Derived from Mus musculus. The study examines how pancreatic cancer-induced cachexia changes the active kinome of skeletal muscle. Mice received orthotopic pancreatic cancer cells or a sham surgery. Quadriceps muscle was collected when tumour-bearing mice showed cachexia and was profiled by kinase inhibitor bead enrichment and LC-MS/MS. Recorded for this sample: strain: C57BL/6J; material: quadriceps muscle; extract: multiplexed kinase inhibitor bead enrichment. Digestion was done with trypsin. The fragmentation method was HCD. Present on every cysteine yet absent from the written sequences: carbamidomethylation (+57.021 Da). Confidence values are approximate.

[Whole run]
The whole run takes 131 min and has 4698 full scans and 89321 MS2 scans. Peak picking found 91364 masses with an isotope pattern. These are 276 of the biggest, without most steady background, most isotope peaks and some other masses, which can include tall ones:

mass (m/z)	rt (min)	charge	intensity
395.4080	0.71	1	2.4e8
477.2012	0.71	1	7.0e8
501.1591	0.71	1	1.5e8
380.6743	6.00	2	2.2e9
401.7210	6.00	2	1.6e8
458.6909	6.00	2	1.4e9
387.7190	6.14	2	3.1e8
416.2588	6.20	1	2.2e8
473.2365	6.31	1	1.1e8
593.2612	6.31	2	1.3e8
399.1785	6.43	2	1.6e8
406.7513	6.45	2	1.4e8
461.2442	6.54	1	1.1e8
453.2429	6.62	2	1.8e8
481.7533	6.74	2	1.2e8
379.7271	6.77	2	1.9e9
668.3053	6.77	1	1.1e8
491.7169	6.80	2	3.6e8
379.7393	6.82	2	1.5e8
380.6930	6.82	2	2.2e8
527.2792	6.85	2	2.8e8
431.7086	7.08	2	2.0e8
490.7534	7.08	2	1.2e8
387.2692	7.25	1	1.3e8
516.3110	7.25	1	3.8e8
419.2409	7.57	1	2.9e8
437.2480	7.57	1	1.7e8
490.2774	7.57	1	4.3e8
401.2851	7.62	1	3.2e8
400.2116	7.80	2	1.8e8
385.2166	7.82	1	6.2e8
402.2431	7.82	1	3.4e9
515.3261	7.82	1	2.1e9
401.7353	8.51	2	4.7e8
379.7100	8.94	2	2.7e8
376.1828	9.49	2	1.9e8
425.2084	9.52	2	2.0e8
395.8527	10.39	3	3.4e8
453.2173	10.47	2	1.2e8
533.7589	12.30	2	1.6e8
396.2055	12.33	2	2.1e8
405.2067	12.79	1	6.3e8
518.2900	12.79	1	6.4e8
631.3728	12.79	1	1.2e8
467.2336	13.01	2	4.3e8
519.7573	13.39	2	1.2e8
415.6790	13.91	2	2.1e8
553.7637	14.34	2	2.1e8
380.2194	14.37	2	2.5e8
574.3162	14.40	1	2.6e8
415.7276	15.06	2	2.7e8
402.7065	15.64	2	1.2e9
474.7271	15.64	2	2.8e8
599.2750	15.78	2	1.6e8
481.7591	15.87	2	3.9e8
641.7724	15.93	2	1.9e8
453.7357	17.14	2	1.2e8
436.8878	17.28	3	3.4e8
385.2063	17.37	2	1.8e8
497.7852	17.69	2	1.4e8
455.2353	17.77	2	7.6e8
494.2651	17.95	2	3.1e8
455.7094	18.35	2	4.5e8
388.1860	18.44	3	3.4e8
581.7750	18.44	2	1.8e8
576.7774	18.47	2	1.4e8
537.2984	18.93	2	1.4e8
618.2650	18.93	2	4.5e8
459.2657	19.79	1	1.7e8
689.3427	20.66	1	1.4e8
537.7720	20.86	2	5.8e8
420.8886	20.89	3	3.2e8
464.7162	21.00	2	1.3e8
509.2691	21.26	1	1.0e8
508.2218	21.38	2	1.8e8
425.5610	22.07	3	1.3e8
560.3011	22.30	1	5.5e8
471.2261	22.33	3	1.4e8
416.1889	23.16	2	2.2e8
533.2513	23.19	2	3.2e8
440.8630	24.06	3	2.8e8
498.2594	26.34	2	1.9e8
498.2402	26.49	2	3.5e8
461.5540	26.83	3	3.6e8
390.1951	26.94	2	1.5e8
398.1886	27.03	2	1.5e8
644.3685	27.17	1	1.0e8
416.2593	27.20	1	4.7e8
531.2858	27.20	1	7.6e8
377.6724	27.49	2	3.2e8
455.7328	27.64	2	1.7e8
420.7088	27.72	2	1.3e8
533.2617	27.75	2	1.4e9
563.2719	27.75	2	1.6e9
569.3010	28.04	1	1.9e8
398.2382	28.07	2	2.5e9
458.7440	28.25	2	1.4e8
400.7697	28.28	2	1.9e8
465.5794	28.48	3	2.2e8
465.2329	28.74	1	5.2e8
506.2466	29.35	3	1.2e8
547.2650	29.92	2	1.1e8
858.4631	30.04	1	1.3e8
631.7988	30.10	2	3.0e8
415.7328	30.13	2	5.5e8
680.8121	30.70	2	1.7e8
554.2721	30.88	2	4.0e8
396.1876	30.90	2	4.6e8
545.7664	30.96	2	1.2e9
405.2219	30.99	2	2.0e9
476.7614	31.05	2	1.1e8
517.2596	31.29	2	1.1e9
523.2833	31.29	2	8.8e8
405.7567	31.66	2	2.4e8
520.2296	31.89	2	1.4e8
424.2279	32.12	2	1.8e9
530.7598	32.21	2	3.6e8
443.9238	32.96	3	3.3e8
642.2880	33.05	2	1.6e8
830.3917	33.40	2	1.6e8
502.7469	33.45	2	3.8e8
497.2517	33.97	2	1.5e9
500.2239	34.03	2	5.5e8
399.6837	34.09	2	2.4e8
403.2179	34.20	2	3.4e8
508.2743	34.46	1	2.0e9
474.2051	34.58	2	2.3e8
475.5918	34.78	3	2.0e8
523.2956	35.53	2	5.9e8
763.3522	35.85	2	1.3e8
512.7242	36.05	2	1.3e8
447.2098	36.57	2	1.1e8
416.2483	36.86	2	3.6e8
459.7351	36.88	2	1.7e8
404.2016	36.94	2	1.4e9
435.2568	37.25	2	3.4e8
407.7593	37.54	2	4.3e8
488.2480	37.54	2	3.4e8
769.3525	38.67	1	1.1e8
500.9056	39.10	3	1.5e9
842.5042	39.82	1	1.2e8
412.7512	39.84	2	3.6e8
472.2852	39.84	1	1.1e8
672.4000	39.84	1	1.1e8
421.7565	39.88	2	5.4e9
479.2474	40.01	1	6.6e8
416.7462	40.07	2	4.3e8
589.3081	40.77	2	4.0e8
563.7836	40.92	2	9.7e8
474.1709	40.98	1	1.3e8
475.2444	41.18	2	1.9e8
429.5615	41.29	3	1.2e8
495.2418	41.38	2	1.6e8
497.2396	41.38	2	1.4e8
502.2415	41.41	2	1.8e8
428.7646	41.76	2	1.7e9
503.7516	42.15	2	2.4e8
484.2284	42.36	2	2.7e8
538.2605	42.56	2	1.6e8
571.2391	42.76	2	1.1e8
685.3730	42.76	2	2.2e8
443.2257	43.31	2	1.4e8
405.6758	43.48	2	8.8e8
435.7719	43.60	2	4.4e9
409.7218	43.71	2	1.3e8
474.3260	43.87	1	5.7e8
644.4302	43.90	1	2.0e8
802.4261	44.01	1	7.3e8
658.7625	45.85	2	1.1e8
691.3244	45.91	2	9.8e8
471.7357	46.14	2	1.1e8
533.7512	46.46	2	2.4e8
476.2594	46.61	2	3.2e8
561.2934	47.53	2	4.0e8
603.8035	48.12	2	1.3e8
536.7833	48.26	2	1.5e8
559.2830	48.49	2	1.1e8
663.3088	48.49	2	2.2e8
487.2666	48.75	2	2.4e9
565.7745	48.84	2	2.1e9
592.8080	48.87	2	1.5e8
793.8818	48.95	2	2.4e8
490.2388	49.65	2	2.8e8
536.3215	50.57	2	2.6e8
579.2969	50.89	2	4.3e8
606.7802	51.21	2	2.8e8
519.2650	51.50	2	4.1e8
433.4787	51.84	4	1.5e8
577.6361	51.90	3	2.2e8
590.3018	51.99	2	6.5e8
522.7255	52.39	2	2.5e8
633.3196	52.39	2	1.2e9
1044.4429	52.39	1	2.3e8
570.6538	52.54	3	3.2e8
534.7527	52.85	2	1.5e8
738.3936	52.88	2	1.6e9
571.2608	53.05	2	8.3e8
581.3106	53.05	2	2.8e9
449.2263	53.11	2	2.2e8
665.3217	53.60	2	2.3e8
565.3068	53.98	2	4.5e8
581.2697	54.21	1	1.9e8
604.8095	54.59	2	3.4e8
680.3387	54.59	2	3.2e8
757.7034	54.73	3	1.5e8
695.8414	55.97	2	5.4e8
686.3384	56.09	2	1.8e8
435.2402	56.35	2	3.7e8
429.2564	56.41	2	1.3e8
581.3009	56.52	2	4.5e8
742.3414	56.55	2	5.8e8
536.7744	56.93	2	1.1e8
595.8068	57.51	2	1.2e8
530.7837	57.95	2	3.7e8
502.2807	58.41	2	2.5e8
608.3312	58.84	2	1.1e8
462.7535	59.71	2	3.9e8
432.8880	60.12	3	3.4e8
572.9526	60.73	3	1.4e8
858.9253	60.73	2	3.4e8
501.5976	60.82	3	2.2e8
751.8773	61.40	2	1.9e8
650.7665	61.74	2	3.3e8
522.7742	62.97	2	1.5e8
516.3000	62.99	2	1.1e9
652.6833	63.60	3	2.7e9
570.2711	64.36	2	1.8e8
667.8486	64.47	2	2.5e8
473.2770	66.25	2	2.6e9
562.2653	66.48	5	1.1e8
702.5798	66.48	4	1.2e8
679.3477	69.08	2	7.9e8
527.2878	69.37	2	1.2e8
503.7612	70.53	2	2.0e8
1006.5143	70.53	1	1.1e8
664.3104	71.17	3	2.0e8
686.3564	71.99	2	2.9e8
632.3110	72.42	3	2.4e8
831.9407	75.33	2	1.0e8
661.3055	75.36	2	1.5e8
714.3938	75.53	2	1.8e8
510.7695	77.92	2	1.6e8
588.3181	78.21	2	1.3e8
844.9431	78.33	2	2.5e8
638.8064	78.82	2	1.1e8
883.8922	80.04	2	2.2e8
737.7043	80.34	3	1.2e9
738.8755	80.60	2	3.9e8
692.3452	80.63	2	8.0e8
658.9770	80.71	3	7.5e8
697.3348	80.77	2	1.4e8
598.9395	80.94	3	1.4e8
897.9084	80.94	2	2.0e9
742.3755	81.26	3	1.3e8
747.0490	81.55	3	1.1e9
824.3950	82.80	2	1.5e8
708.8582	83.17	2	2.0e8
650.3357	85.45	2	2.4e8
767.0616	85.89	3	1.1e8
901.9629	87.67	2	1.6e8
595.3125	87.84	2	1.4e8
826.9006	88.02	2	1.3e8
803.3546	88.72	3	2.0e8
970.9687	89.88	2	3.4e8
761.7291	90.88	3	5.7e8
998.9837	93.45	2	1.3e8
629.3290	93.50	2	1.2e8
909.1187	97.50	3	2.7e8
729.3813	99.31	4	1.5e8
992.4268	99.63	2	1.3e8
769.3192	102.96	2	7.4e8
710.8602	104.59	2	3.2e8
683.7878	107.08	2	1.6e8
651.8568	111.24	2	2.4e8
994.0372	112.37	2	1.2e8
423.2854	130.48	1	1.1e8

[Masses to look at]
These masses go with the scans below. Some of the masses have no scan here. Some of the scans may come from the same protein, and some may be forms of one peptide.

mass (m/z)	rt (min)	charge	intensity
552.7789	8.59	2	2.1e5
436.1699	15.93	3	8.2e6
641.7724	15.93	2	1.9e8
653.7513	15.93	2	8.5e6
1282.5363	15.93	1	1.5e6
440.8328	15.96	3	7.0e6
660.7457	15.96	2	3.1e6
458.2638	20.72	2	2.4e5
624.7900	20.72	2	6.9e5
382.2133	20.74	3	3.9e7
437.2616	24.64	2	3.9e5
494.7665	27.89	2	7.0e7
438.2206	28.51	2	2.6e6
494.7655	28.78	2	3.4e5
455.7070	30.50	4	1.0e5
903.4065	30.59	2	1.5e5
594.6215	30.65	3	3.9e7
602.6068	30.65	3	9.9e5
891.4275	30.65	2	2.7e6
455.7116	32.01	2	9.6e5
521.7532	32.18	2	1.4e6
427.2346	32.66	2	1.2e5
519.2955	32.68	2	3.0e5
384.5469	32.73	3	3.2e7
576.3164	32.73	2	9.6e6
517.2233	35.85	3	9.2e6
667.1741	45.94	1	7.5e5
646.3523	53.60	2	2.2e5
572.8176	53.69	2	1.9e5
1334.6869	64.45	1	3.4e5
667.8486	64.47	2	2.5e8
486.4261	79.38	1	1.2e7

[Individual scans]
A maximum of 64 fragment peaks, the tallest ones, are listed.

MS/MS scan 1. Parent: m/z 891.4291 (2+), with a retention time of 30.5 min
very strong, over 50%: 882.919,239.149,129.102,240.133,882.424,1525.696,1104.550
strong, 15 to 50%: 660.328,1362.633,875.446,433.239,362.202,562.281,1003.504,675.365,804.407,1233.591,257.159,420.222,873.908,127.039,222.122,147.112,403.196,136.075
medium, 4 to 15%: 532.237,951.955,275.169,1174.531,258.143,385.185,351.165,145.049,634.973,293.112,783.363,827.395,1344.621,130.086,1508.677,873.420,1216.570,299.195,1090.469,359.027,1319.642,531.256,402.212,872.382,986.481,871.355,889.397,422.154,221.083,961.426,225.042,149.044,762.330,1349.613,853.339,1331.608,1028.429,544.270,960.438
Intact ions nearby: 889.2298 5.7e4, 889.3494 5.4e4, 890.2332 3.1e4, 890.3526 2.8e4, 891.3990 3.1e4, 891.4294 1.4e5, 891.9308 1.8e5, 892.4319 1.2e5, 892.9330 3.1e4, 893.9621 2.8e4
Ranking:
* QKYEETQAELEASQK - 99%
Peak assignments:
  147.112 y1
  275.169 y2
  362.202 y3
  433.239 y4
  562.281 y5
  675.365 y6
  804.407 y7
  875.446 y8
  1003.504 y9
  1104.550 y10
  1233.591 y11
  1362.633 y12
  1525.696 y13
  827.395 y14^2
  257.159 b2
  420.222 b3
  1349.613 b11
  129.102 y1-H2O
  130.086 y1-NH3
  258.143 y2-NH3
  544.270 y5-H2O
  986.481 y9-NH3
  1216.570 y11-NH3
  1344.621 y12-H2O
  1508.677 y13-NH3
  239.149 b2-H2O
  240.133 b2-NH3
  402.212 b3-H2O
  403.196 b3-NH3
  531.256 b4-H2O
  532.237 b4-NH3
  762.330 b6-NH3
  889.397 b7-H2O
  960.438 b8-H2O
  961.426 b8-NH3
  1090.469 b9-NH3
  1331.608 b11-H2O
  882.424 p-H2O^2
  882.919 p-NH3^2
  293.112 internal-YE
  422.154 internal-YEE
  136.075 immonium Y

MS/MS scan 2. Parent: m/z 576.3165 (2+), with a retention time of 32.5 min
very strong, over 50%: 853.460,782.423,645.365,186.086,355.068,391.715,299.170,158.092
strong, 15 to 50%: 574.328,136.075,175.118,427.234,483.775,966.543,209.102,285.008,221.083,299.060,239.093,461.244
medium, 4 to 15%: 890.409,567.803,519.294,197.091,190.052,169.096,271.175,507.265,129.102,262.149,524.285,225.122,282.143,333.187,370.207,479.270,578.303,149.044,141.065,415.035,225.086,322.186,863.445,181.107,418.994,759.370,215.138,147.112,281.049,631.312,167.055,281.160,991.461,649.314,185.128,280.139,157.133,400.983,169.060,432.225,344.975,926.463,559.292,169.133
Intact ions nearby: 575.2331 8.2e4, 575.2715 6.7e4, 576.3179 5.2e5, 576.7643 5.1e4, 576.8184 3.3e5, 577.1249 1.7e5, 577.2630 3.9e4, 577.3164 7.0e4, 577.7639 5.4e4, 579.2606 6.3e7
Ranking:
* NALAHALQSAR - 99%
Peak assignments:
  175.118 y1
  333.187 y3
  461.244 y4
  574.328 y5
  645.365 y6
  782.423 y7
  391.715 y7^2
  853.460 y8
  427.234 y8^2
  966.543 y9
  483.775 y9^2
  519.294 y10^2
  186.086 b2
  299.170 b3
  370.207 b4
  507.265 b5
  578.303 b6
  169.060 b2-NH3
  281.160 b3-H2O
  282.143 b3-NH3
  158.092 a2
  271.175 a3
  479.270 a5
  567.803 p-NH3^2
  157.133 internal-AL-CO
  181.107 internal-AH-CO
  185.128 internal-AL
  209.102 internal-AH
  280.139 internal-AHA
  322.186 internal-LAH

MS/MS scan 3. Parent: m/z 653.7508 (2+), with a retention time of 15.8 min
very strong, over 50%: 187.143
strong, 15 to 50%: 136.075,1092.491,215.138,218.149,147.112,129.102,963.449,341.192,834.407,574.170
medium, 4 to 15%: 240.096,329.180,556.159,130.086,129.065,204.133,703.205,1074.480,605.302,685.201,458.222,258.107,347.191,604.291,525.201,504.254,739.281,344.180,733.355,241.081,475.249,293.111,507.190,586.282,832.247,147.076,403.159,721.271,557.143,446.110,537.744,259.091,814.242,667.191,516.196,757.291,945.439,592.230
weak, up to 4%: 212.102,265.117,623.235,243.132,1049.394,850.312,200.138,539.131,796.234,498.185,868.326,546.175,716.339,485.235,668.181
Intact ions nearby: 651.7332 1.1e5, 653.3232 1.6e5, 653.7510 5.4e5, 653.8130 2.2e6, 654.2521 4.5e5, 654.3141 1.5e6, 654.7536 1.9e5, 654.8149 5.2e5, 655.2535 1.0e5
Ranking:
* EQYEEEQEAK plus an aluminium ion in place of three protons (+23.958 Da), site not determined - 90%
Peak assignments:
  147.112 y1
  218.149 y2
  347.191 y3
  475.249 y4
  604.291 y5
  757.291 y6
  1049.394 y8
  525.201 y8^2
  258.107 b2
  703.205 b5
  832.247 b6
  129.102 y1-H2O
  130.086 y1-NH3
  200.138 y2-H2O
  329.180 y3-H2O
  458.222 y4-NH3
  586.282 y5-H2O
  739.281 y6-H2O
  868.326 y7-H2O
  516.196 y8-H2O^2
  240.096 b2-H2O
  241.081 b2-NH3
  403.159 b3-H2O
  685.201 b5-H2O
  814.242 b6-H2O
  446.110 internal-YEE[Cation:Al]
  574.170 internal-QYEE[Cation:Al]
  136.075 immonium Y

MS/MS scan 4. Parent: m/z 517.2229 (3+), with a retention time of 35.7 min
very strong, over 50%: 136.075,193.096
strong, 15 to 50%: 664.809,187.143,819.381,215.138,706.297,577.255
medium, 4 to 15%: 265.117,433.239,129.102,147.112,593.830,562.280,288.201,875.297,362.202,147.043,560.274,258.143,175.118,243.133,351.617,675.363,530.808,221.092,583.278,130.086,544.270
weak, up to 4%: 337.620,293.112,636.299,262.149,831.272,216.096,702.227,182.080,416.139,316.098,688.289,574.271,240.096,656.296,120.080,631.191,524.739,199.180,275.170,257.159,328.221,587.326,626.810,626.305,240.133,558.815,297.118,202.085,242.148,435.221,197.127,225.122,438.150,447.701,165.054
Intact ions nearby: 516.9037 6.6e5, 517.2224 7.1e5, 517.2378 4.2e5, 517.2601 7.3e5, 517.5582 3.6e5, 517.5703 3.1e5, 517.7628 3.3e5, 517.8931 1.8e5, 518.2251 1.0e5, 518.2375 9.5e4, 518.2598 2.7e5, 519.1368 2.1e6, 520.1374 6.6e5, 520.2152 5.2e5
Relative to scan 1, the neutral mass is about 232.20 Da lighter. Recurring here: that scan's y1, y2, y3, y4, y5 and y6.
Ranking:
* YEETQAELEASQK and an aluminium ion in place of three protons (+23.958 Da), position not fixed by the fragments - 75%
Peak assignments:
  147.112 y1
  275.170 y2
  362.202 y3
  433.239 y4
  562.280 y5
  675.363 y6
  293.112 b2
  875.297 b7
  129.102 y1-H2O
  130.086 y1-NH3
  257.159 y2-H2O
  258.143 y2-NH3
  544.270 y5-H2O
  265.117 a2
  136.075 immonium Y

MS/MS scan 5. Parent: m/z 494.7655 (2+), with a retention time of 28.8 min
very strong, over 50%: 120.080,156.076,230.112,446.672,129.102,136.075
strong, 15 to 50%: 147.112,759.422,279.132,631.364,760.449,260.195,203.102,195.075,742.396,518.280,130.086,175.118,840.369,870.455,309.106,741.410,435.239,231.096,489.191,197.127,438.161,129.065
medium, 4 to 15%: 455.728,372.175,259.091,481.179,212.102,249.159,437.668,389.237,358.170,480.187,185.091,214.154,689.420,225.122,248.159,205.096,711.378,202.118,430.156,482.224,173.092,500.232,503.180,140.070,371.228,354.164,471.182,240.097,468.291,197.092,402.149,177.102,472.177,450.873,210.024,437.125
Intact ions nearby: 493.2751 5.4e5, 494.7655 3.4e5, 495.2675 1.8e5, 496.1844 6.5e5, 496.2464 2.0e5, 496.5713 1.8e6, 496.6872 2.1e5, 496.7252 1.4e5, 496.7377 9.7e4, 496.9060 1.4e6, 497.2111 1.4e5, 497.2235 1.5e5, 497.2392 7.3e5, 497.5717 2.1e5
Ranking:
* TQQLEELK - 50%
* TQQIEELK - 50%
Peak assignments (best match):
  147.112 y1
  260.195 y2
  389.237 y3
  518.280 y4
  631.364 y5
  759.422 y6
  230.112 b2
  358.170 b3
  129.102 y1-H2O
  130.086 y1-NH3
  371.228 y3-H2O
  741.410 y6-H2O
  742.396 y6-NH3
  870.455 y7-NH3
  435.239 y7-H2O^2
  212.102 b2-H2O
  202.118 a2
  354.164 internal-LEE-H2O
  372.175 internal-LEE
  500.232 internal-QLEE

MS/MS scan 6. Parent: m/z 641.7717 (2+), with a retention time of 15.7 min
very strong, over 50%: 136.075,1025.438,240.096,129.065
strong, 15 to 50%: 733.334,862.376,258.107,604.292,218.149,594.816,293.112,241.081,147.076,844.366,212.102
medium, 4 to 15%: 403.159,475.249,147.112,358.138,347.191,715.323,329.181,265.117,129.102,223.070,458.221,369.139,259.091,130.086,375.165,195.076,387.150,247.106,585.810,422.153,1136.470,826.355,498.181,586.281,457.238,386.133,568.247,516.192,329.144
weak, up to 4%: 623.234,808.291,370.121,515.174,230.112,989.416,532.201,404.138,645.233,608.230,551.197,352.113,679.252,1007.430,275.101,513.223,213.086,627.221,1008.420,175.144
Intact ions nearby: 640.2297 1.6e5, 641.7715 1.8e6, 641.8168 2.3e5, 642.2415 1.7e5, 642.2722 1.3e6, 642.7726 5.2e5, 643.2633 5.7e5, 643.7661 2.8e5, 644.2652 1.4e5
Against scan 3, the neutral mass is about 23.96 Da lighter. Shared peaks include that scan's b2, y1, y2, y3, y4 and y5. Shifted by that mass, divided by the ion's charge: that scan's b5 to 679.252, b6 to 808.291, y6 to 733.334, y8 to 1025.438, y8^2 to 513.223.
Ranking:
* EQYEEEQEAK - 99%
Peak assignments:
  147.112 y1
  218.149 y2
  347.191 y3
  475.249 y4
  604.292 y5
  733.334 y6
  862.376 y7
  1025.438 y8
  513.223 y8^2
  258.107 b2
  679.252 b5
  808.291 b6
  129.102 y1-H2O
  130.086 y1-NH3
  329.181 y3-H2O
  457.238 y4-H2O
  458.221 y4-NH3
  586.281 y5-H2O
  715.323 y6-H2O
  844.366 y7-H2O
  1007.430 y8-H2O
  1008.420 y8-NH3
  1136.470 y9-NH3
  568.247 y9-H2O^2
  240.096 b2-H2O
  241.081 b2-NH3
  403.159 b3-H2O
  532.201 b4-H2O
  230.112 a2
  259.091 internal-EE
  265.117 internal-YE-CO
  275.101 internal-YE-H2O
  293.112 internal-YE
  329.144 internal-QEA
  369.139 internal-EEQ-H2O
  387.150 internal-EEQ
  422.153 internal-YEE
  516.192 internal-EEEQ
  551.197 internal-YEEE
  136.075 immonium Y

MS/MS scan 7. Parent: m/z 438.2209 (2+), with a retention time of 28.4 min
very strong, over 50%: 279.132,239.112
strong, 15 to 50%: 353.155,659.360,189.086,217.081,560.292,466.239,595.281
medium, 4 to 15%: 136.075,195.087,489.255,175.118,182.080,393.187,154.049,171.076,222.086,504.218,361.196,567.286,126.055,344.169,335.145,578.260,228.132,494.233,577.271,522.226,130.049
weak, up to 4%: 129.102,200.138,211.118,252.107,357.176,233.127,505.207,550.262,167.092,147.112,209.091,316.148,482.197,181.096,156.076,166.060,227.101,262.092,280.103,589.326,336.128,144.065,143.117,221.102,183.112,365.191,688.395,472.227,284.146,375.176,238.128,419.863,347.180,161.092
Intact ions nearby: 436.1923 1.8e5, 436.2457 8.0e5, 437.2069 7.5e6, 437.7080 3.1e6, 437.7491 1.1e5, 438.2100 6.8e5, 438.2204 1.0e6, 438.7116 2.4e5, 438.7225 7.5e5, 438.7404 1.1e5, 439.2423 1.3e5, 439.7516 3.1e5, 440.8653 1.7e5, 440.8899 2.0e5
Ranking:
* SEVAQWR - 98%
Peak assignments:
  175.118 y1
  361.196 y2
  489.255 y3
  560.292 y4
  659.360 y5
  217.081 b2
  316.148 b3
  344.169 y2-NH3
  472.227 y3-NH3
  189.086 a2

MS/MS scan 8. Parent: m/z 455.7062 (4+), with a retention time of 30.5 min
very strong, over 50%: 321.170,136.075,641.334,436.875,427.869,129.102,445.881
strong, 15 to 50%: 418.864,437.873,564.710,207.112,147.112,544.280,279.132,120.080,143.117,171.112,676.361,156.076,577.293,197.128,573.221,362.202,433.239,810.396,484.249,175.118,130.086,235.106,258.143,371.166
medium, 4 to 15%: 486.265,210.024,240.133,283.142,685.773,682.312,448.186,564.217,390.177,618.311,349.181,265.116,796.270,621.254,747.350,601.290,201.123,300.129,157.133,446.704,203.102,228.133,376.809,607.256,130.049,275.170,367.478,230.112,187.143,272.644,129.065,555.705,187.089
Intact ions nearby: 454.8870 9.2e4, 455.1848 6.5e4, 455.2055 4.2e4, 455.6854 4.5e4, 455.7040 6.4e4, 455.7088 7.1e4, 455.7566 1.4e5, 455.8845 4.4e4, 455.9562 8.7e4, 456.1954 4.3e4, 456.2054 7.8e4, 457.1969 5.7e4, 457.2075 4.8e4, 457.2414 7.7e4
Ranking:
* QKYEETQAELEASQK with a potassium ion in place of a proton (+37.956 Da); the site is not settled - 40%
Peak assignments:
  147.112 y1
  275.170 y2
  362.202 y3
  433.239 y4
  390.177 b6^2
  573.221 b9^2
  129.102 y1-H2O
  130.086 y1-NH3
  258.143 y2-NH3
  240.133 b2-NH3
  120.080 b2-H2O^2
  564.217 b9-H2O^2
  564.710 b9-NH3^2
  621.254 b10-NH3^2
  685.773 b11-NH3^2
  136.075 immonium Y

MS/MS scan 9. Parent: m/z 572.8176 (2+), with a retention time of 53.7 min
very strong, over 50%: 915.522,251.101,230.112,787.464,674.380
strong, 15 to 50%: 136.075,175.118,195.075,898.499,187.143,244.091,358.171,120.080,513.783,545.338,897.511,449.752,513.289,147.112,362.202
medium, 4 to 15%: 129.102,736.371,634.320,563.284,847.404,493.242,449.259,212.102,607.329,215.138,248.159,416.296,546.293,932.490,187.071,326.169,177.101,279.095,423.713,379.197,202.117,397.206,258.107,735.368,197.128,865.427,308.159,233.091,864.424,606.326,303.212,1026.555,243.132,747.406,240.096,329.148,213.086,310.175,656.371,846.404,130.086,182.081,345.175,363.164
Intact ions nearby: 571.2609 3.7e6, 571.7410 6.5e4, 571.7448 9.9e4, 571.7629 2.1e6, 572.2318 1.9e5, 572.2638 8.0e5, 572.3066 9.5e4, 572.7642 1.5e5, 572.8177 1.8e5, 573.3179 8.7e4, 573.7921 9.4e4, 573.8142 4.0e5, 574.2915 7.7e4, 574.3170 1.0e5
Ranking:
* TQQLEELKR - 50%
* TQQIEELKR - 50%
Peak assignments (best match):
  175.118 y1
  303.212 y2
  416.296 y3
  545.338 y4
  674.380 y5
  787.464 y6
  915.522 y7
  230.112 b2
  358.171 b3
  656.371 y5-H2O
  897.511 y7-H2O
  898.499 y7-NH3
  449.259 y7-H2O^2
  449.752 y7-NH3^2
  1026.555 y8-NH3
  513.289 y8-H2O^2
  513.783 y8-NH3^2
  212.102 b2-H2O
  213.086 b2-NH3
  202.117 a2
  215.138 internal-LE-CO
  243.132 internal-LE

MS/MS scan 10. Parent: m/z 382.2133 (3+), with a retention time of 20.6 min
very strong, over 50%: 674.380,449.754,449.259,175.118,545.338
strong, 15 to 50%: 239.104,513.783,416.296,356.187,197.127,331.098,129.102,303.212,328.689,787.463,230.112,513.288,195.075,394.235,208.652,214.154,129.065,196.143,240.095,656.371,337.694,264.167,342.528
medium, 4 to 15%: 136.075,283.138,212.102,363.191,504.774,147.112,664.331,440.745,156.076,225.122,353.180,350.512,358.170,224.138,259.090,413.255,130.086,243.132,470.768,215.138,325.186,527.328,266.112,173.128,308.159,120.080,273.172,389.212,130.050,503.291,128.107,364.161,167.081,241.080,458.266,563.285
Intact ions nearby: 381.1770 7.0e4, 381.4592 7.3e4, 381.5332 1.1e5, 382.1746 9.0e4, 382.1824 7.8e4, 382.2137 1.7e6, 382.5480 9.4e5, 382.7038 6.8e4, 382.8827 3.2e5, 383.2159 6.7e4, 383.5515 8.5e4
Ranking:
* TQQLEELKR - 50%
* TQQIEELKR - 50%
Peak assignments (best match):
  175.118 y1
  303.212 y2
  416.296 y3
  208.652 y3^2
  545.338 y4
  273.172 y4^2
  674.380 y5
  337.694 y5^2
  787.463 y6
  394.235 y6^2
  458.266 y7^2
  230.112 b2
  358.170 b3
  527.328 y4-H2O
  264.167 y4-H2O^2
  656.371 y5-H2O
  328.689 y5-H2O^2
  449.259 y7-H2O^2
  449.754 y7-NH3^2
  513.288 y8-H2O^2
  513.783 y8-NH3^2
  212.102 b2-H2O
  215.138 internal-LE-CO
  225.122 internal-LE-H2O
  241.080 internal-EE-H2O
  243.132 internal-LE
  259.090 internal-EE

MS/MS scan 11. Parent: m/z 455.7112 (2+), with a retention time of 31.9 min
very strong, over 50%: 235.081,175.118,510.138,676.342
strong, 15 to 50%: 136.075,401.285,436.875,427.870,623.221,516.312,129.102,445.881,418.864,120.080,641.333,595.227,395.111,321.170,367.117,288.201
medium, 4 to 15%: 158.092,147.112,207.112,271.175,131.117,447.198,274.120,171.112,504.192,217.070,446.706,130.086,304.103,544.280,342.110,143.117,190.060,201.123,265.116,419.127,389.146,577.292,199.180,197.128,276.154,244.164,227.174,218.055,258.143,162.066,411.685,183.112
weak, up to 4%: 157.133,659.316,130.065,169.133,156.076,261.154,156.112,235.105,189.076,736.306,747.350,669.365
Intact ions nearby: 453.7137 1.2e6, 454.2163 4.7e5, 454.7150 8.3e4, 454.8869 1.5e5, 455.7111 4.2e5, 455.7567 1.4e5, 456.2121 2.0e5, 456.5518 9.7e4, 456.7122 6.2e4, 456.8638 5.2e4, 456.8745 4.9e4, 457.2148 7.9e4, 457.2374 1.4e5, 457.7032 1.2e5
Ranking:
* HD[Dehydrated]CDLLR - 85%
Peak assignments:
  175.118 y1
  288.201 y2
  401.285 y3
  516.312 y4
  676.342 y5
  235.081 b2
  395.111 b3
  510.138 b4
  623.221 b5
  736.306 b6
  158.092 y1-NH3
  271.175 y2-NH3
  659.316 y5-NH3
  217.070 b2-H2O
  367.117 a3
  595.227 a5
  446.706 p-H2O^2
  447.198 p-NH3^2
  199.180 internal-LL-CO
  227.174 internal-LL
  389.146 internal-CDL

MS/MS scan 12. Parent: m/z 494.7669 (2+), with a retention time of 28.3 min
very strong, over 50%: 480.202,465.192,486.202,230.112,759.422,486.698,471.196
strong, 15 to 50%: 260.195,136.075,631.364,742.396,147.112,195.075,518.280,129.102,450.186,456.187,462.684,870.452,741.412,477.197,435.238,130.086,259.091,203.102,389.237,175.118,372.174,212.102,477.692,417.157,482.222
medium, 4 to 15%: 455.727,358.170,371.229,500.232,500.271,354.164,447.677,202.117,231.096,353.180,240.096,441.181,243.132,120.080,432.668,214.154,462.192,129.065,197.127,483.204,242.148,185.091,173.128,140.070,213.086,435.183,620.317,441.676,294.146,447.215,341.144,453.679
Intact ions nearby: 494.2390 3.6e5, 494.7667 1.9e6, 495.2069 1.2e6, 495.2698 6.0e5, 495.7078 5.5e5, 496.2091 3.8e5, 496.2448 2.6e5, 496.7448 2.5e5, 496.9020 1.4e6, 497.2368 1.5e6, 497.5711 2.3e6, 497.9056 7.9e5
Ranking:
* TQQLEELK - 50%
* TQQIEELK - 50%
Peak assignments (best match):
  147.112 y1
  260.195 y2
  389.237 y3
  518.280 y4
  631.364 y5
  759.422 y6
  230.112 b2
  358.170 b3
  129.102 y1-H2O
  130.086 y1-NH3
  371.229 y3-H2O
  500.271 y4-H2O
  741.412 y6-H2O
  742.396 y6-NH3
  870.452 y7-NH3
  435.238 y7-H2O^2
  212.102 b2-H2O
  213.086 b2-NH3
  341.144 b3-NH3
  202.117 a2
  354.164 internal-LEE-H2O
  372.174 internal-LEE
  500.232 internal-QLEE

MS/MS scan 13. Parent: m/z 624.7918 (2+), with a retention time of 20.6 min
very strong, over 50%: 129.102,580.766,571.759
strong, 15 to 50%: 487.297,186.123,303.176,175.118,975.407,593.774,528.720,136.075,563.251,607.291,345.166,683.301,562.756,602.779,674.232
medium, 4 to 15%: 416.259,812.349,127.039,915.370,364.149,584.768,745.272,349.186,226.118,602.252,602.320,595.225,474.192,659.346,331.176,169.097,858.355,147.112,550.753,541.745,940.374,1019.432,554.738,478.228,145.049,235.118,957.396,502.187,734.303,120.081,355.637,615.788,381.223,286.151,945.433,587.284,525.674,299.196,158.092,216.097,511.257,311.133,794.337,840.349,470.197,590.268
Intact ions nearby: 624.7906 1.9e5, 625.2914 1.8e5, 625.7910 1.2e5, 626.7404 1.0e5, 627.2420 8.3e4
Ranking:
* TKYETDAIQR plus an aluminium ion in place of three protons (+23.958 Da), site not determined - 75%
* KTYETDAIQR with an aluminium ion in place of three protons (+23.958 Da); the site is not settled - 10%
Peak assignments (best match):
  175.118 y1
  303.176 y2
  416.259 y3
  487.297 y4
  602.320 y5
  1019.432 y8
  158.092 y1-NH3
  286.151 y2-NH3
  615.788 p-H2O^2
  136.075 immonium Y

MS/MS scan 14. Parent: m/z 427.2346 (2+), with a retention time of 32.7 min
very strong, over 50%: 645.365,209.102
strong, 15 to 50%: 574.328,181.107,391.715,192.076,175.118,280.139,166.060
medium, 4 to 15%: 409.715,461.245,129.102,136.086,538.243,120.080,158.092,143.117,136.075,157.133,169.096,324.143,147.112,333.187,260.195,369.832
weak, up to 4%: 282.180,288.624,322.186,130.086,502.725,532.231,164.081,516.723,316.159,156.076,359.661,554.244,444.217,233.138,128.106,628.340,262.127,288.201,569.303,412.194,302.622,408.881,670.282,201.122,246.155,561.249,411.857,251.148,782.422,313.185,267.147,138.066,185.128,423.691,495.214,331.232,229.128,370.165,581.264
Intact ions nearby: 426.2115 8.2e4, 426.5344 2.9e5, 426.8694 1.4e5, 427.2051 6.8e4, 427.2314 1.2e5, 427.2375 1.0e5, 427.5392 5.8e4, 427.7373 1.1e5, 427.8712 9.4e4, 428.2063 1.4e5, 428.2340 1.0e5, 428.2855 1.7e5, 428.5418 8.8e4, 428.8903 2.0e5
Relative to scan 2, this peptide measures about 298.16 Da lighter. Shared peaks include that scan's y1, y3, y4, y5, y6, y7 and y7^2. Shifted by that mass: that scan's b5 to 209.102 (b2 here), b6 to 280.139 (b3 here).
Ranking:
* AHALQSAR - 99%
Peak assignments:
  175.118 y1
  246.155 y2
  333.187 y3
  461.245 y4
  574.328 y5
  645.365 y6
  782.422 y7
  391.715 y7^2
  209.102 b2
  280.139 b3
  158.092 y1-NH3
  229.128 y2-NH3
  316.159 y3-NH3
  444.217 y4-NH3
  628.340 y6-NH3
  262.127 b3-H2O
  181.107 a2
  157.133 internal-AL-CO
  185.128 internal-AL
  313.185 internal-ALQ
  322.186 internal-HAL

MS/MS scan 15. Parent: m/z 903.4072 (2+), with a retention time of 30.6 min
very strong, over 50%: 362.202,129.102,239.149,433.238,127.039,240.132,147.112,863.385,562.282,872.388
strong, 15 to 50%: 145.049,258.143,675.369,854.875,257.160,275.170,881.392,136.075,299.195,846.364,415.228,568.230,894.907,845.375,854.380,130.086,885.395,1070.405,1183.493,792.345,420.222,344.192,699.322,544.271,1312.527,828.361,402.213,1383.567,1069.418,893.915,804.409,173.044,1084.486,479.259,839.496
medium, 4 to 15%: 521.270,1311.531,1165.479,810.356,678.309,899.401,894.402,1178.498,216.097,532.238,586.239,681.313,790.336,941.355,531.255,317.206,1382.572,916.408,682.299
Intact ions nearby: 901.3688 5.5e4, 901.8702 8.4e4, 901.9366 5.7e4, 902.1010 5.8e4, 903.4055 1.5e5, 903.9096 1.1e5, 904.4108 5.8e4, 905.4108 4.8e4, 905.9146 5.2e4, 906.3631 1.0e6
Compared with scan 1, this peptide measures about 23.96 Da heavier. Shared peaks include that scan's b2, b3, y1, y2, y3, y4, y5 and y6. Moved by the same mass: that scan's y7 to 828.361, y8 to 899.401.
Ranking:
* QKYEETQAELEASQK, carrying an aluminium ion in place of three protons (+23.958 Da) at an undetermined site - 90%
Peak assignments:
  147.112 y1
  275.170 y2
  362.202 y3
  433.238 y4
  562.282 y5
  675.369 y6
  828.361 y7
  899.401 y8
  257.160 b2
  420.222 b3
  678.309 b5
  129.102 y1-H2O
  130.086 y1-NH3
  258.143 y2-NH3
  344.192 y3-H2O
  415.228 y4-H2O
  544.271 y5-H2O
  810.356 y7-H2O
  881.392 y8-H2O
  239.149 b2-H2O
  240.132 b2-NH3
  402.213 b3-H2O
  531.255 b4-H2O
  532.238 b4-NH3
  894.402 p-H2O^2
  216.097 internal-SQ
  136.075 immonium Y
  894.907 p-H2O^2 iso1

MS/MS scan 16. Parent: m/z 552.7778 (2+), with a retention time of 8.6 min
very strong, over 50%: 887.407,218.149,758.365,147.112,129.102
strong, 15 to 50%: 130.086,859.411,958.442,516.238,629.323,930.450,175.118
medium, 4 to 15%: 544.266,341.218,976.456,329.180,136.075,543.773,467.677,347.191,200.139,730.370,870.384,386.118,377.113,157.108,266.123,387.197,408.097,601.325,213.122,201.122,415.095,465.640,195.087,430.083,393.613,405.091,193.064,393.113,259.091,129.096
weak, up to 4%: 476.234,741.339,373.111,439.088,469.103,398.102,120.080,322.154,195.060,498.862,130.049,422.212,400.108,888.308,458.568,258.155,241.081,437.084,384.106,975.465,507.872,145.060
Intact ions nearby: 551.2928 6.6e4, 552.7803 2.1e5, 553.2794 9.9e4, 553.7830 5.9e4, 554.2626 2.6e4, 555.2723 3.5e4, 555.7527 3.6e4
Ranking:
* RTEELEEAK - 99%
Peak assignments:
  147.112 y1
  218.149 y2
  347.191 y3
  476.234 y4
  258.155 b2
  387.197 b3
  516.238 b4
  629.323 b5
  758.365 b6
  887.407 b7
  958.442 b8
  129.102 y1-H2O
  130.086 y1-NH3
  200.139 y2-H2O
  201.122 y2-NH3
  329.180 y3-H2O
  741.339 b6-NH3
  870.384 b7-NH3
  601.325 a5
  730.370 a6
  859.411 a7
  930.450 a8
  543.773 p-H2O^2
  544.266 p-NH3^2
  241.081 internal-EE-H2O
  259.091 internal-EE

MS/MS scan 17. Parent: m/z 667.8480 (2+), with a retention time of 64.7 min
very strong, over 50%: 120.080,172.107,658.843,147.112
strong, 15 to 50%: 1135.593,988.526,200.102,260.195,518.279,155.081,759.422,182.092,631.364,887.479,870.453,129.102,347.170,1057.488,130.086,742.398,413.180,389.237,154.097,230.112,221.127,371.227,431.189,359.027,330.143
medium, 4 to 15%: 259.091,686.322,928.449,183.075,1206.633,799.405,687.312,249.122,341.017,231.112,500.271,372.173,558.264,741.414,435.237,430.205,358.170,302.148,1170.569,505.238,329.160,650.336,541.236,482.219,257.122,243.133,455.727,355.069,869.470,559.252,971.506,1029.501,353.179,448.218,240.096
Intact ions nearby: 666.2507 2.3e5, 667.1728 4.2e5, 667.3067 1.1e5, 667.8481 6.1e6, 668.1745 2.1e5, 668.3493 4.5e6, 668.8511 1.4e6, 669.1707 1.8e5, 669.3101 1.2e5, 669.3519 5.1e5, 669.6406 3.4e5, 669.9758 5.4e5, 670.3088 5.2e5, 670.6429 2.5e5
Ranking:
* QAFTQQIEELK - 99%
Peak assignments:
  147.112 y1
  260.195 y2
  389.237 y3
  518.279 y4
  631.364 y5
  759.422 y6
  887.479 y7
  988.526 y8
  1135.593 y9
  1206.633 y10
  200.102 b2
  347.170 b3
  448.218 b4
  129.102 y1-H2O
  130.086 y1-NH3
  371.227 y3-H2O
  500.271 y4-H2O
  741.414 y6-H2O
  742.398 y6-NH3
  869.470 y7-H2O
  870.453 y7-NH3
  435.237 y7-H2O^2
  971.506 y8-NH3
  182.092 b2-H2O
  183.075 b2-NH3
  329.160 b3-H2O
  330.143 b3-NH3
  430.205 b4-H2O
  431.189 b4-NH3
  558.264 b5-H2O
  559.252 b5-NH3
  686.322 b6-H2O
  687.312 b6-NH3
  799.405 b7-H2O
  928.449 b8-H2O
  1057.488 b9-H2O
  1170.569 b10-H2O
  172.107 a2
  658.843 p-H2O^2
  221.127 internal-FT-CO
  230.112 internal-TQ
  231.112 internal-FT-H2O
  243.133 internal-IE
  249.122 internal-FT
  257.122 internal-QQ
  259.091 internal-EE
  358.170 internal-TQQ
  372.173 internal-IEE
  505.238 internal-FTQQ
  120.080 immonium F

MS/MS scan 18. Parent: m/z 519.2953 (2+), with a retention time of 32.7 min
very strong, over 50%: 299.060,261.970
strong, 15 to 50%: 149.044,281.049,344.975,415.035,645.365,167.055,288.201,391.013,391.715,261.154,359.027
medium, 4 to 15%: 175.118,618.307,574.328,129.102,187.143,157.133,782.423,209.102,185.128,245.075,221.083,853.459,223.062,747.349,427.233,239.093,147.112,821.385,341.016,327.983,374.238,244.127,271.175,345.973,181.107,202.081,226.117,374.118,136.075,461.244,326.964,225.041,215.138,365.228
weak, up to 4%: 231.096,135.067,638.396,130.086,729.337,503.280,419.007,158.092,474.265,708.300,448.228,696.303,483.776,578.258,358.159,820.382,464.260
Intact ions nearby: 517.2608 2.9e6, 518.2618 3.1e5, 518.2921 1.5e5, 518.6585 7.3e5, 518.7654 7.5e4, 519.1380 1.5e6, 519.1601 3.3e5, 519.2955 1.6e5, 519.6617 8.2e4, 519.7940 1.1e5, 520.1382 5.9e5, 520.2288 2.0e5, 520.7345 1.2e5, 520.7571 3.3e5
Compared with scan 2, this peptide measures about 114.04 Da lighter. The peaks in common include scan 2's y4, y5, y6, y7, y7^2, y8, y8^2 and y9^2. Moved by the same mass: scan 2's b3 to 185.128 (b2 here), b6 to 464.260 (b5 here).
Ranking:
* ALAHALQSAR - 99%
Peak assignments:
  175.118 y1
  461.244 y4
  574.328 y5
  645.365 y6
  782.423 y7
  391.715 y7^2
  853.459 y8
  427.233 y8^2
  483.776 y9^2
  185.128 b2
  464.260 b5
  158.092 y1-NH3
  157.133 a2

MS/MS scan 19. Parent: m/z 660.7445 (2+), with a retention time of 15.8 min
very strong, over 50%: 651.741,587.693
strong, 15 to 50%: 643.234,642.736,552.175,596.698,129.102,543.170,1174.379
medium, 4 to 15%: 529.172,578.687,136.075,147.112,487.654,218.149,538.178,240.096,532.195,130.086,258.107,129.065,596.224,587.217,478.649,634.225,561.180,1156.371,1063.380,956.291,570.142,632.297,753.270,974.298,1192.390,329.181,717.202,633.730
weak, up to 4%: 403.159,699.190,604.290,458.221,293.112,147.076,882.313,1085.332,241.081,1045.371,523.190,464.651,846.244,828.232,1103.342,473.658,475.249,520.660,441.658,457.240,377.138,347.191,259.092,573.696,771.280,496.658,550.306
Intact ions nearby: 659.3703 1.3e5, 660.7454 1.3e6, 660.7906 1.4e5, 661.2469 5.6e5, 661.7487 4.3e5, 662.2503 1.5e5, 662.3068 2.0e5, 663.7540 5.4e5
Relative to scan 6, this peptide measures about 37.95 Da heavier. Shared peaks include scan 6's b2, y1, y2, y3, y4 and y5. Moved by the same mass, divided by the ion's charge: scan 6's b5 to 717.202, b6 to 846.244, y6 to 771.280, y8 to 1063.380, y8^2 to 532.195.
Ranking:
* EQYEEEQEAK and a calcium ion in place of two protons (+37.947 Da), position not fixed by the fragments - 90%
Peak assignments:
  147.112 y1
  218.149 y2
  347.191 y3
  475.249 y4
  604.290 y5
  771.280 y6
  1063.380 y8
  532.195 y8^2
  596.224 y9^2
  258.107 b2
  717.202 b5
  846.244 b6
  974.298 b7
  1103.342 b8
  1174.379 b9
  129.102 y1-H2O
  130.086 y1-NH3
  329.181 y3-H2O
  457.240 y4-H2O
  458.221 y4-NH3
  753.270 y6-H2O
  377.138 y6-H2O^2
  882.313 y7-H2O
  441.658 y7-H2O^2
  1045.371 y8-H2O
  523.190 y8-H2O^2
  587.217 y9-H2O^2
  240.096 b2-H2O
  241.081 b2-NH3
  403.159 b3-H2O
  699.190 b5-H2O
  828.232 b6-H2O
  956.291 b7-H2O
  1085.332 b8-H2O
  1156.371 b9-H2O
  651.741 p-H2O^2
  293.112 internal-YE
  136.075 immonium Y

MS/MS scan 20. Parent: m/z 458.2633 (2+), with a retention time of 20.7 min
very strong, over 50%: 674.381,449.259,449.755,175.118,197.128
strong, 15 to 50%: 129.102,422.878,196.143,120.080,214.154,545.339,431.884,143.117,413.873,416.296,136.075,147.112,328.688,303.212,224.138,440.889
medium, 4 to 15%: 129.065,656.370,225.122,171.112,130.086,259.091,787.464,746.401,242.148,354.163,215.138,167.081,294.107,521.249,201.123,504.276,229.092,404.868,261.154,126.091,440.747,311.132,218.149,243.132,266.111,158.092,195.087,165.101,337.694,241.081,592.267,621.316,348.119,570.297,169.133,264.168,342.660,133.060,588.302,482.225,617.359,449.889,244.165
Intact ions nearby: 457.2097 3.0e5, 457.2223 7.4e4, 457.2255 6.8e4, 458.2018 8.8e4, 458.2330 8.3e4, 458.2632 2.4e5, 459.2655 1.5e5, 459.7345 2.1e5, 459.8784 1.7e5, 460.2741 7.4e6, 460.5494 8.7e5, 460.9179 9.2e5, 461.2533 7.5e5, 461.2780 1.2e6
Ranking:
* QLEELKR - 50%
* QIEELKR - 50%
Peak assignments (best match):
  175.118 y1
  303.212 y2
  416.296 y3
  545.339 y4
  674.381 y5
  337.694 y5^2
  787.464 y6
  242.148 b2
  158.092 y1-NH3
  264.168 y4-H2O^2
  656.370 y5-H2O
  328.688 y5-H2O^2
  224.138 b2-H2O
  225.122 b2-NH3
  354.163 b3-NH3
  482.225 b4-H2O
  214.154 a2
  449.259 p-H2O^2
  449.755 p-NH3^2
  215.138 internal-LE-CO
  241.081 internal-EE-H2O
  243.132 internal-LE
  259.091 internal-EE

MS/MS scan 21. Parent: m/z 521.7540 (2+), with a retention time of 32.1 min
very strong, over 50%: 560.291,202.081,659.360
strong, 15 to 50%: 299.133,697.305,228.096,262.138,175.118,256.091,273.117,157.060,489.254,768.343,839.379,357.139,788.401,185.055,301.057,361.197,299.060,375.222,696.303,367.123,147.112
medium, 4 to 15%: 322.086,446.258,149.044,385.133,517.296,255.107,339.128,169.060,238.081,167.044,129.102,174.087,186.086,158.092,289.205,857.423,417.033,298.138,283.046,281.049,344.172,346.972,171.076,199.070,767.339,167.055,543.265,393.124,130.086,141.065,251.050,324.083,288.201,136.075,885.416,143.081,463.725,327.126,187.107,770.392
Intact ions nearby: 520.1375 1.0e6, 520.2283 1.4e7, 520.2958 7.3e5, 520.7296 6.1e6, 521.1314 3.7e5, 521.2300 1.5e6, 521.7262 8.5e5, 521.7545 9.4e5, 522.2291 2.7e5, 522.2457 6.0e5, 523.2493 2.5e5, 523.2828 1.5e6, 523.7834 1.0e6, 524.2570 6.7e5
Compared with scan 7, the neutral mass is about 167.07 Da heavier. Shared peaks include that scan's y1, y2, y3, y4 and y5.
Ranking:
* ANSE[Dehydrated]VAQWR - 50%
* ANS[Dehydrated]EVAQWR - 40%
Peak assignments (best match):
  175.118 y1
  361.197 y2
  489.254 y3
  560.291 y4
  659.360 y5
  770.392 y6
  857.423 y7
  186.086 b2
  273.117 b3
  344.172 y2-NH3
  543.265 y4-NH3
  169.060 b2-NH3
  255.107 b3-H2O
  256.091 b3-NH3
  367.123 b4-NH3
  158.092 a2
  298.138 internal-SE[Dehydrated]V

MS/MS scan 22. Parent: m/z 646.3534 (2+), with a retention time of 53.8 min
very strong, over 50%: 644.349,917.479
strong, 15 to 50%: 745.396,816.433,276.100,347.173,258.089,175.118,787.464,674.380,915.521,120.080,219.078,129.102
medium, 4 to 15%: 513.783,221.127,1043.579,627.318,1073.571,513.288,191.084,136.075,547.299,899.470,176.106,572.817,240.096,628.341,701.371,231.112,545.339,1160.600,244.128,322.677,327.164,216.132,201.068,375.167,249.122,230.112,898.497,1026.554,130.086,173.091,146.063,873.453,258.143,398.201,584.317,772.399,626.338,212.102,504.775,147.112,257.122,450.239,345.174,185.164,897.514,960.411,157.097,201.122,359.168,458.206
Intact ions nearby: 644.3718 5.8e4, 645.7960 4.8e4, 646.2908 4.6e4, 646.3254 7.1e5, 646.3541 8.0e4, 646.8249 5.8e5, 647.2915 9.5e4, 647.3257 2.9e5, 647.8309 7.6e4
Ranking:
* FTQQIEELKR - 99%
Peak assignments:
  175.118 y1
  545.339 y4
  674.380 y5
  787.464 y6
  915.521 y7
  1043.579 y8
  572.817 y9^2
  249.122 b2
  897.514 y7-H2O
  898.497 y7-NH3
  1026.554 y8-NH3
  513.288 y8-H2O^2
  513.783 y8-NH3^2
  231.112 b2-H2O
  359.168 b3-H2O
  221.127 a2
  120.080 immonium F

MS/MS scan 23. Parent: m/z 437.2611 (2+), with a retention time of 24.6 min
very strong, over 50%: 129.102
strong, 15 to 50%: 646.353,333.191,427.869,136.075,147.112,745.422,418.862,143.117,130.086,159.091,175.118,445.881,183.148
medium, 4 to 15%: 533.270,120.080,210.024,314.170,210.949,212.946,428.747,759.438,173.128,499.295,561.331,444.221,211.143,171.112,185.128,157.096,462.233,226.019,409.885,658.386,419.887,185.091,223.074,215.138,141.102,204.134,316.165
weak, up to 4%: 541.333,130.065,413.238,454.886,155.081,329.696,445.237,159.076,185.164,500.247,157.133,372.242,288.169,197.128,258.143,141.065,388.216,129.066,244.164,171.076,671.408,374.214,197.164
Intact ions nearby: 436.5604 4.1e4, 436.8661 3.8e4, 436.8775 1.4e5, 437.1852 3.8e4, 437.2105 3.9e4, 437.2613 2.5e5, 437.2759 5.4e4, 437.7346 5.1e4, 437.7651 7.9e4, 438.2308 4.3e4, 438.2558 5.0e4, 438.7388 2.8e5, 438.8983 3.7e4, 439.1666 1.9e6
Ranking:
* KVLAEWK - 99%
Peak assignments:
  147.112 y1
  333.191 y2
  462.233 y3
  533.270 y4
  646.353 y5
  745.422 y6
  541.333 b5
  129.102 y1-H2O
  130.086 y1-NH3
  316.165 y2-NH3
  444.221 y3-H2O
  211.143 b2-NH3
  428.747 p-NH3^2
  314.170 internal-LAE
  413.238 internal-VLAE
  500.247 internal-LAEW
  159.091 immonium W

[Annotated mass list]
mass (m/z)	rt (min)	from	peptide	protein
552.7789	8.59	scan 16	RTEELEEAK	Myh4 (or a close relative)
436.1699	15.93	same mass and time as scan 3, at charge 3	EQYEEEQEAK, carrying an aluminium ion in place of three protons (+23.958 Da) at an undetermined site	Myh4 (or a close relative)
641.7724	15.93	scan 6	EQYEEEQEAK	Myh4 (or a close relative)
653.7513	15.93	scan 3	EQYEEEQEAK + an aluminium ion in place of three protons (+23.958 Da) (site open)	Myh4 (or a close relative)
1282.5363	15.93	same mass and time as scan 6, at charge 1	EQYEEEQEAK	Myh4 (or a close relative)
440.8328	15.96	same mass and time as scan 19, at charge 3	EQYEEEQEAK, carrying a calcium ion in place of two protons (+37.947 Da) at an undetermined site	Myh4 (or a close relative)
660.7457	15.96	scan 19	EQYEEEQEAK plus a calcium ion in place of two protons (+37.947 Da), site not determined	Myh4 (or a close relative)
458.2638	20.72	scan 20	QLEELKR (I or L uncertain)	Myh4 (or a close relative)
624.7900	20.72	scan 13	TKYETDAIQR with an aluminium ion in place of three protons (+23.958 Da); the site is not settled (uncertain)	Myh4 (or a close relative), if the peptide is right
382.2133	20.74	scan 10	TQQLEELKR (I or L uncertain)	Myh4 (or a close relative)
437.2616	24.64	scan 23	KVLAEWK	Myh4 (or a close relative)
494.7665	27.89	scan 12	TQQLEELK (I or L uncertain)	Myh4 (or a close relative)
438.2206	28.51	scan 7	SEVAQWR	Myh4 (or a close relative)
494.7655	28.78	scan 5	TQQLEELK (I or L uncertain)	Myh4 (or a close relative)
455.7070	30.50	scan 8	QKYEETQAELEASQK with a potassium ion in place of a proton (+37.956 Da); the site is not settled (only a guess)	Myh4, if the peptide is right
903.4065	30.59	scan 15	QKYEETQAELEASQK + an aluminium ion in place of three protons (+23.958 Da) (site open)	Myh4
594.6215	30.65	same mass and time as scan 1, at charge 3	QKYEETQAELEASQK	Myh4
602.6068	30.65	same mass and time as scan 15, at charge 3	QKYEETQAELEASQK and an aluminium ion in place of three protons (+23.958 Da), position not fixed by the fragments	Myh4
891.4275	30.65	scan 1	QKYEETQAELEASQK	Myh4
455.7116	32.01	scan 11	HD[Dehydrated]CDLLR	Myh4 (or a close relative)
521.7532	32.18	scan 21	ANSE[Dehydrated]VAQWR (site uncertain)	Myh4 (or a close relative)
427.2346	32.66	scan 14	AHALQSAR	Myh4 (or a close relative)
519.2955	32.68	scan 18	ALAHALQSAR	Myh4 (or a close relative)
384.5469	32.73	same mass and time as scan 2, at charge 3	NALAHALQSAR	Myh4 (or a close relative)
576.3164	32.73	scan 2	NALAHALQSAR	Myh4 (or a close relative)
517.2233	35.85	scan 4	YEETQAELEASQK with an aluminium ion in place of three protons (+23.958 Da); the site is not settled (uncertain)	Myh4, if the peptide is right
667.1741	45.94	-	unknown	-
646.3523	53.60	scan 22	FTQQIEELKR	Myh4 (or a close relative)
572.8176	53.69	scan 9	TQQLEELKR (I or L uncertain)	Myh4 (or a close relative)
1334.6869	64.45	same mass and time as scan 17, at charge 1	QAFTQQIEELK	Myh4 (or a close relative)
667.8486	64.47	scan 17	QAFTQQIEELK	Myh4 (or a close relative)
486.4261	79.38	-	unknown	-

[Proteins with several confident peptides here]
- Scans 1, 2, 3, 5, 6, 7, 9, 10, 11, 12, 14, 15, 16, 17, 18, 19, 20, 21, 22 and 23: 15 peptides of Myosin-4 (Myh4, Q5SX39). These scans cover residues 1310-1321, 1331-1358, 1368-1376, 1386-1394 and 1455-1476 of its 1939 residues. 14 of the peptides could also come from a close relative. Scans 4, 8 and 13 may belong here too.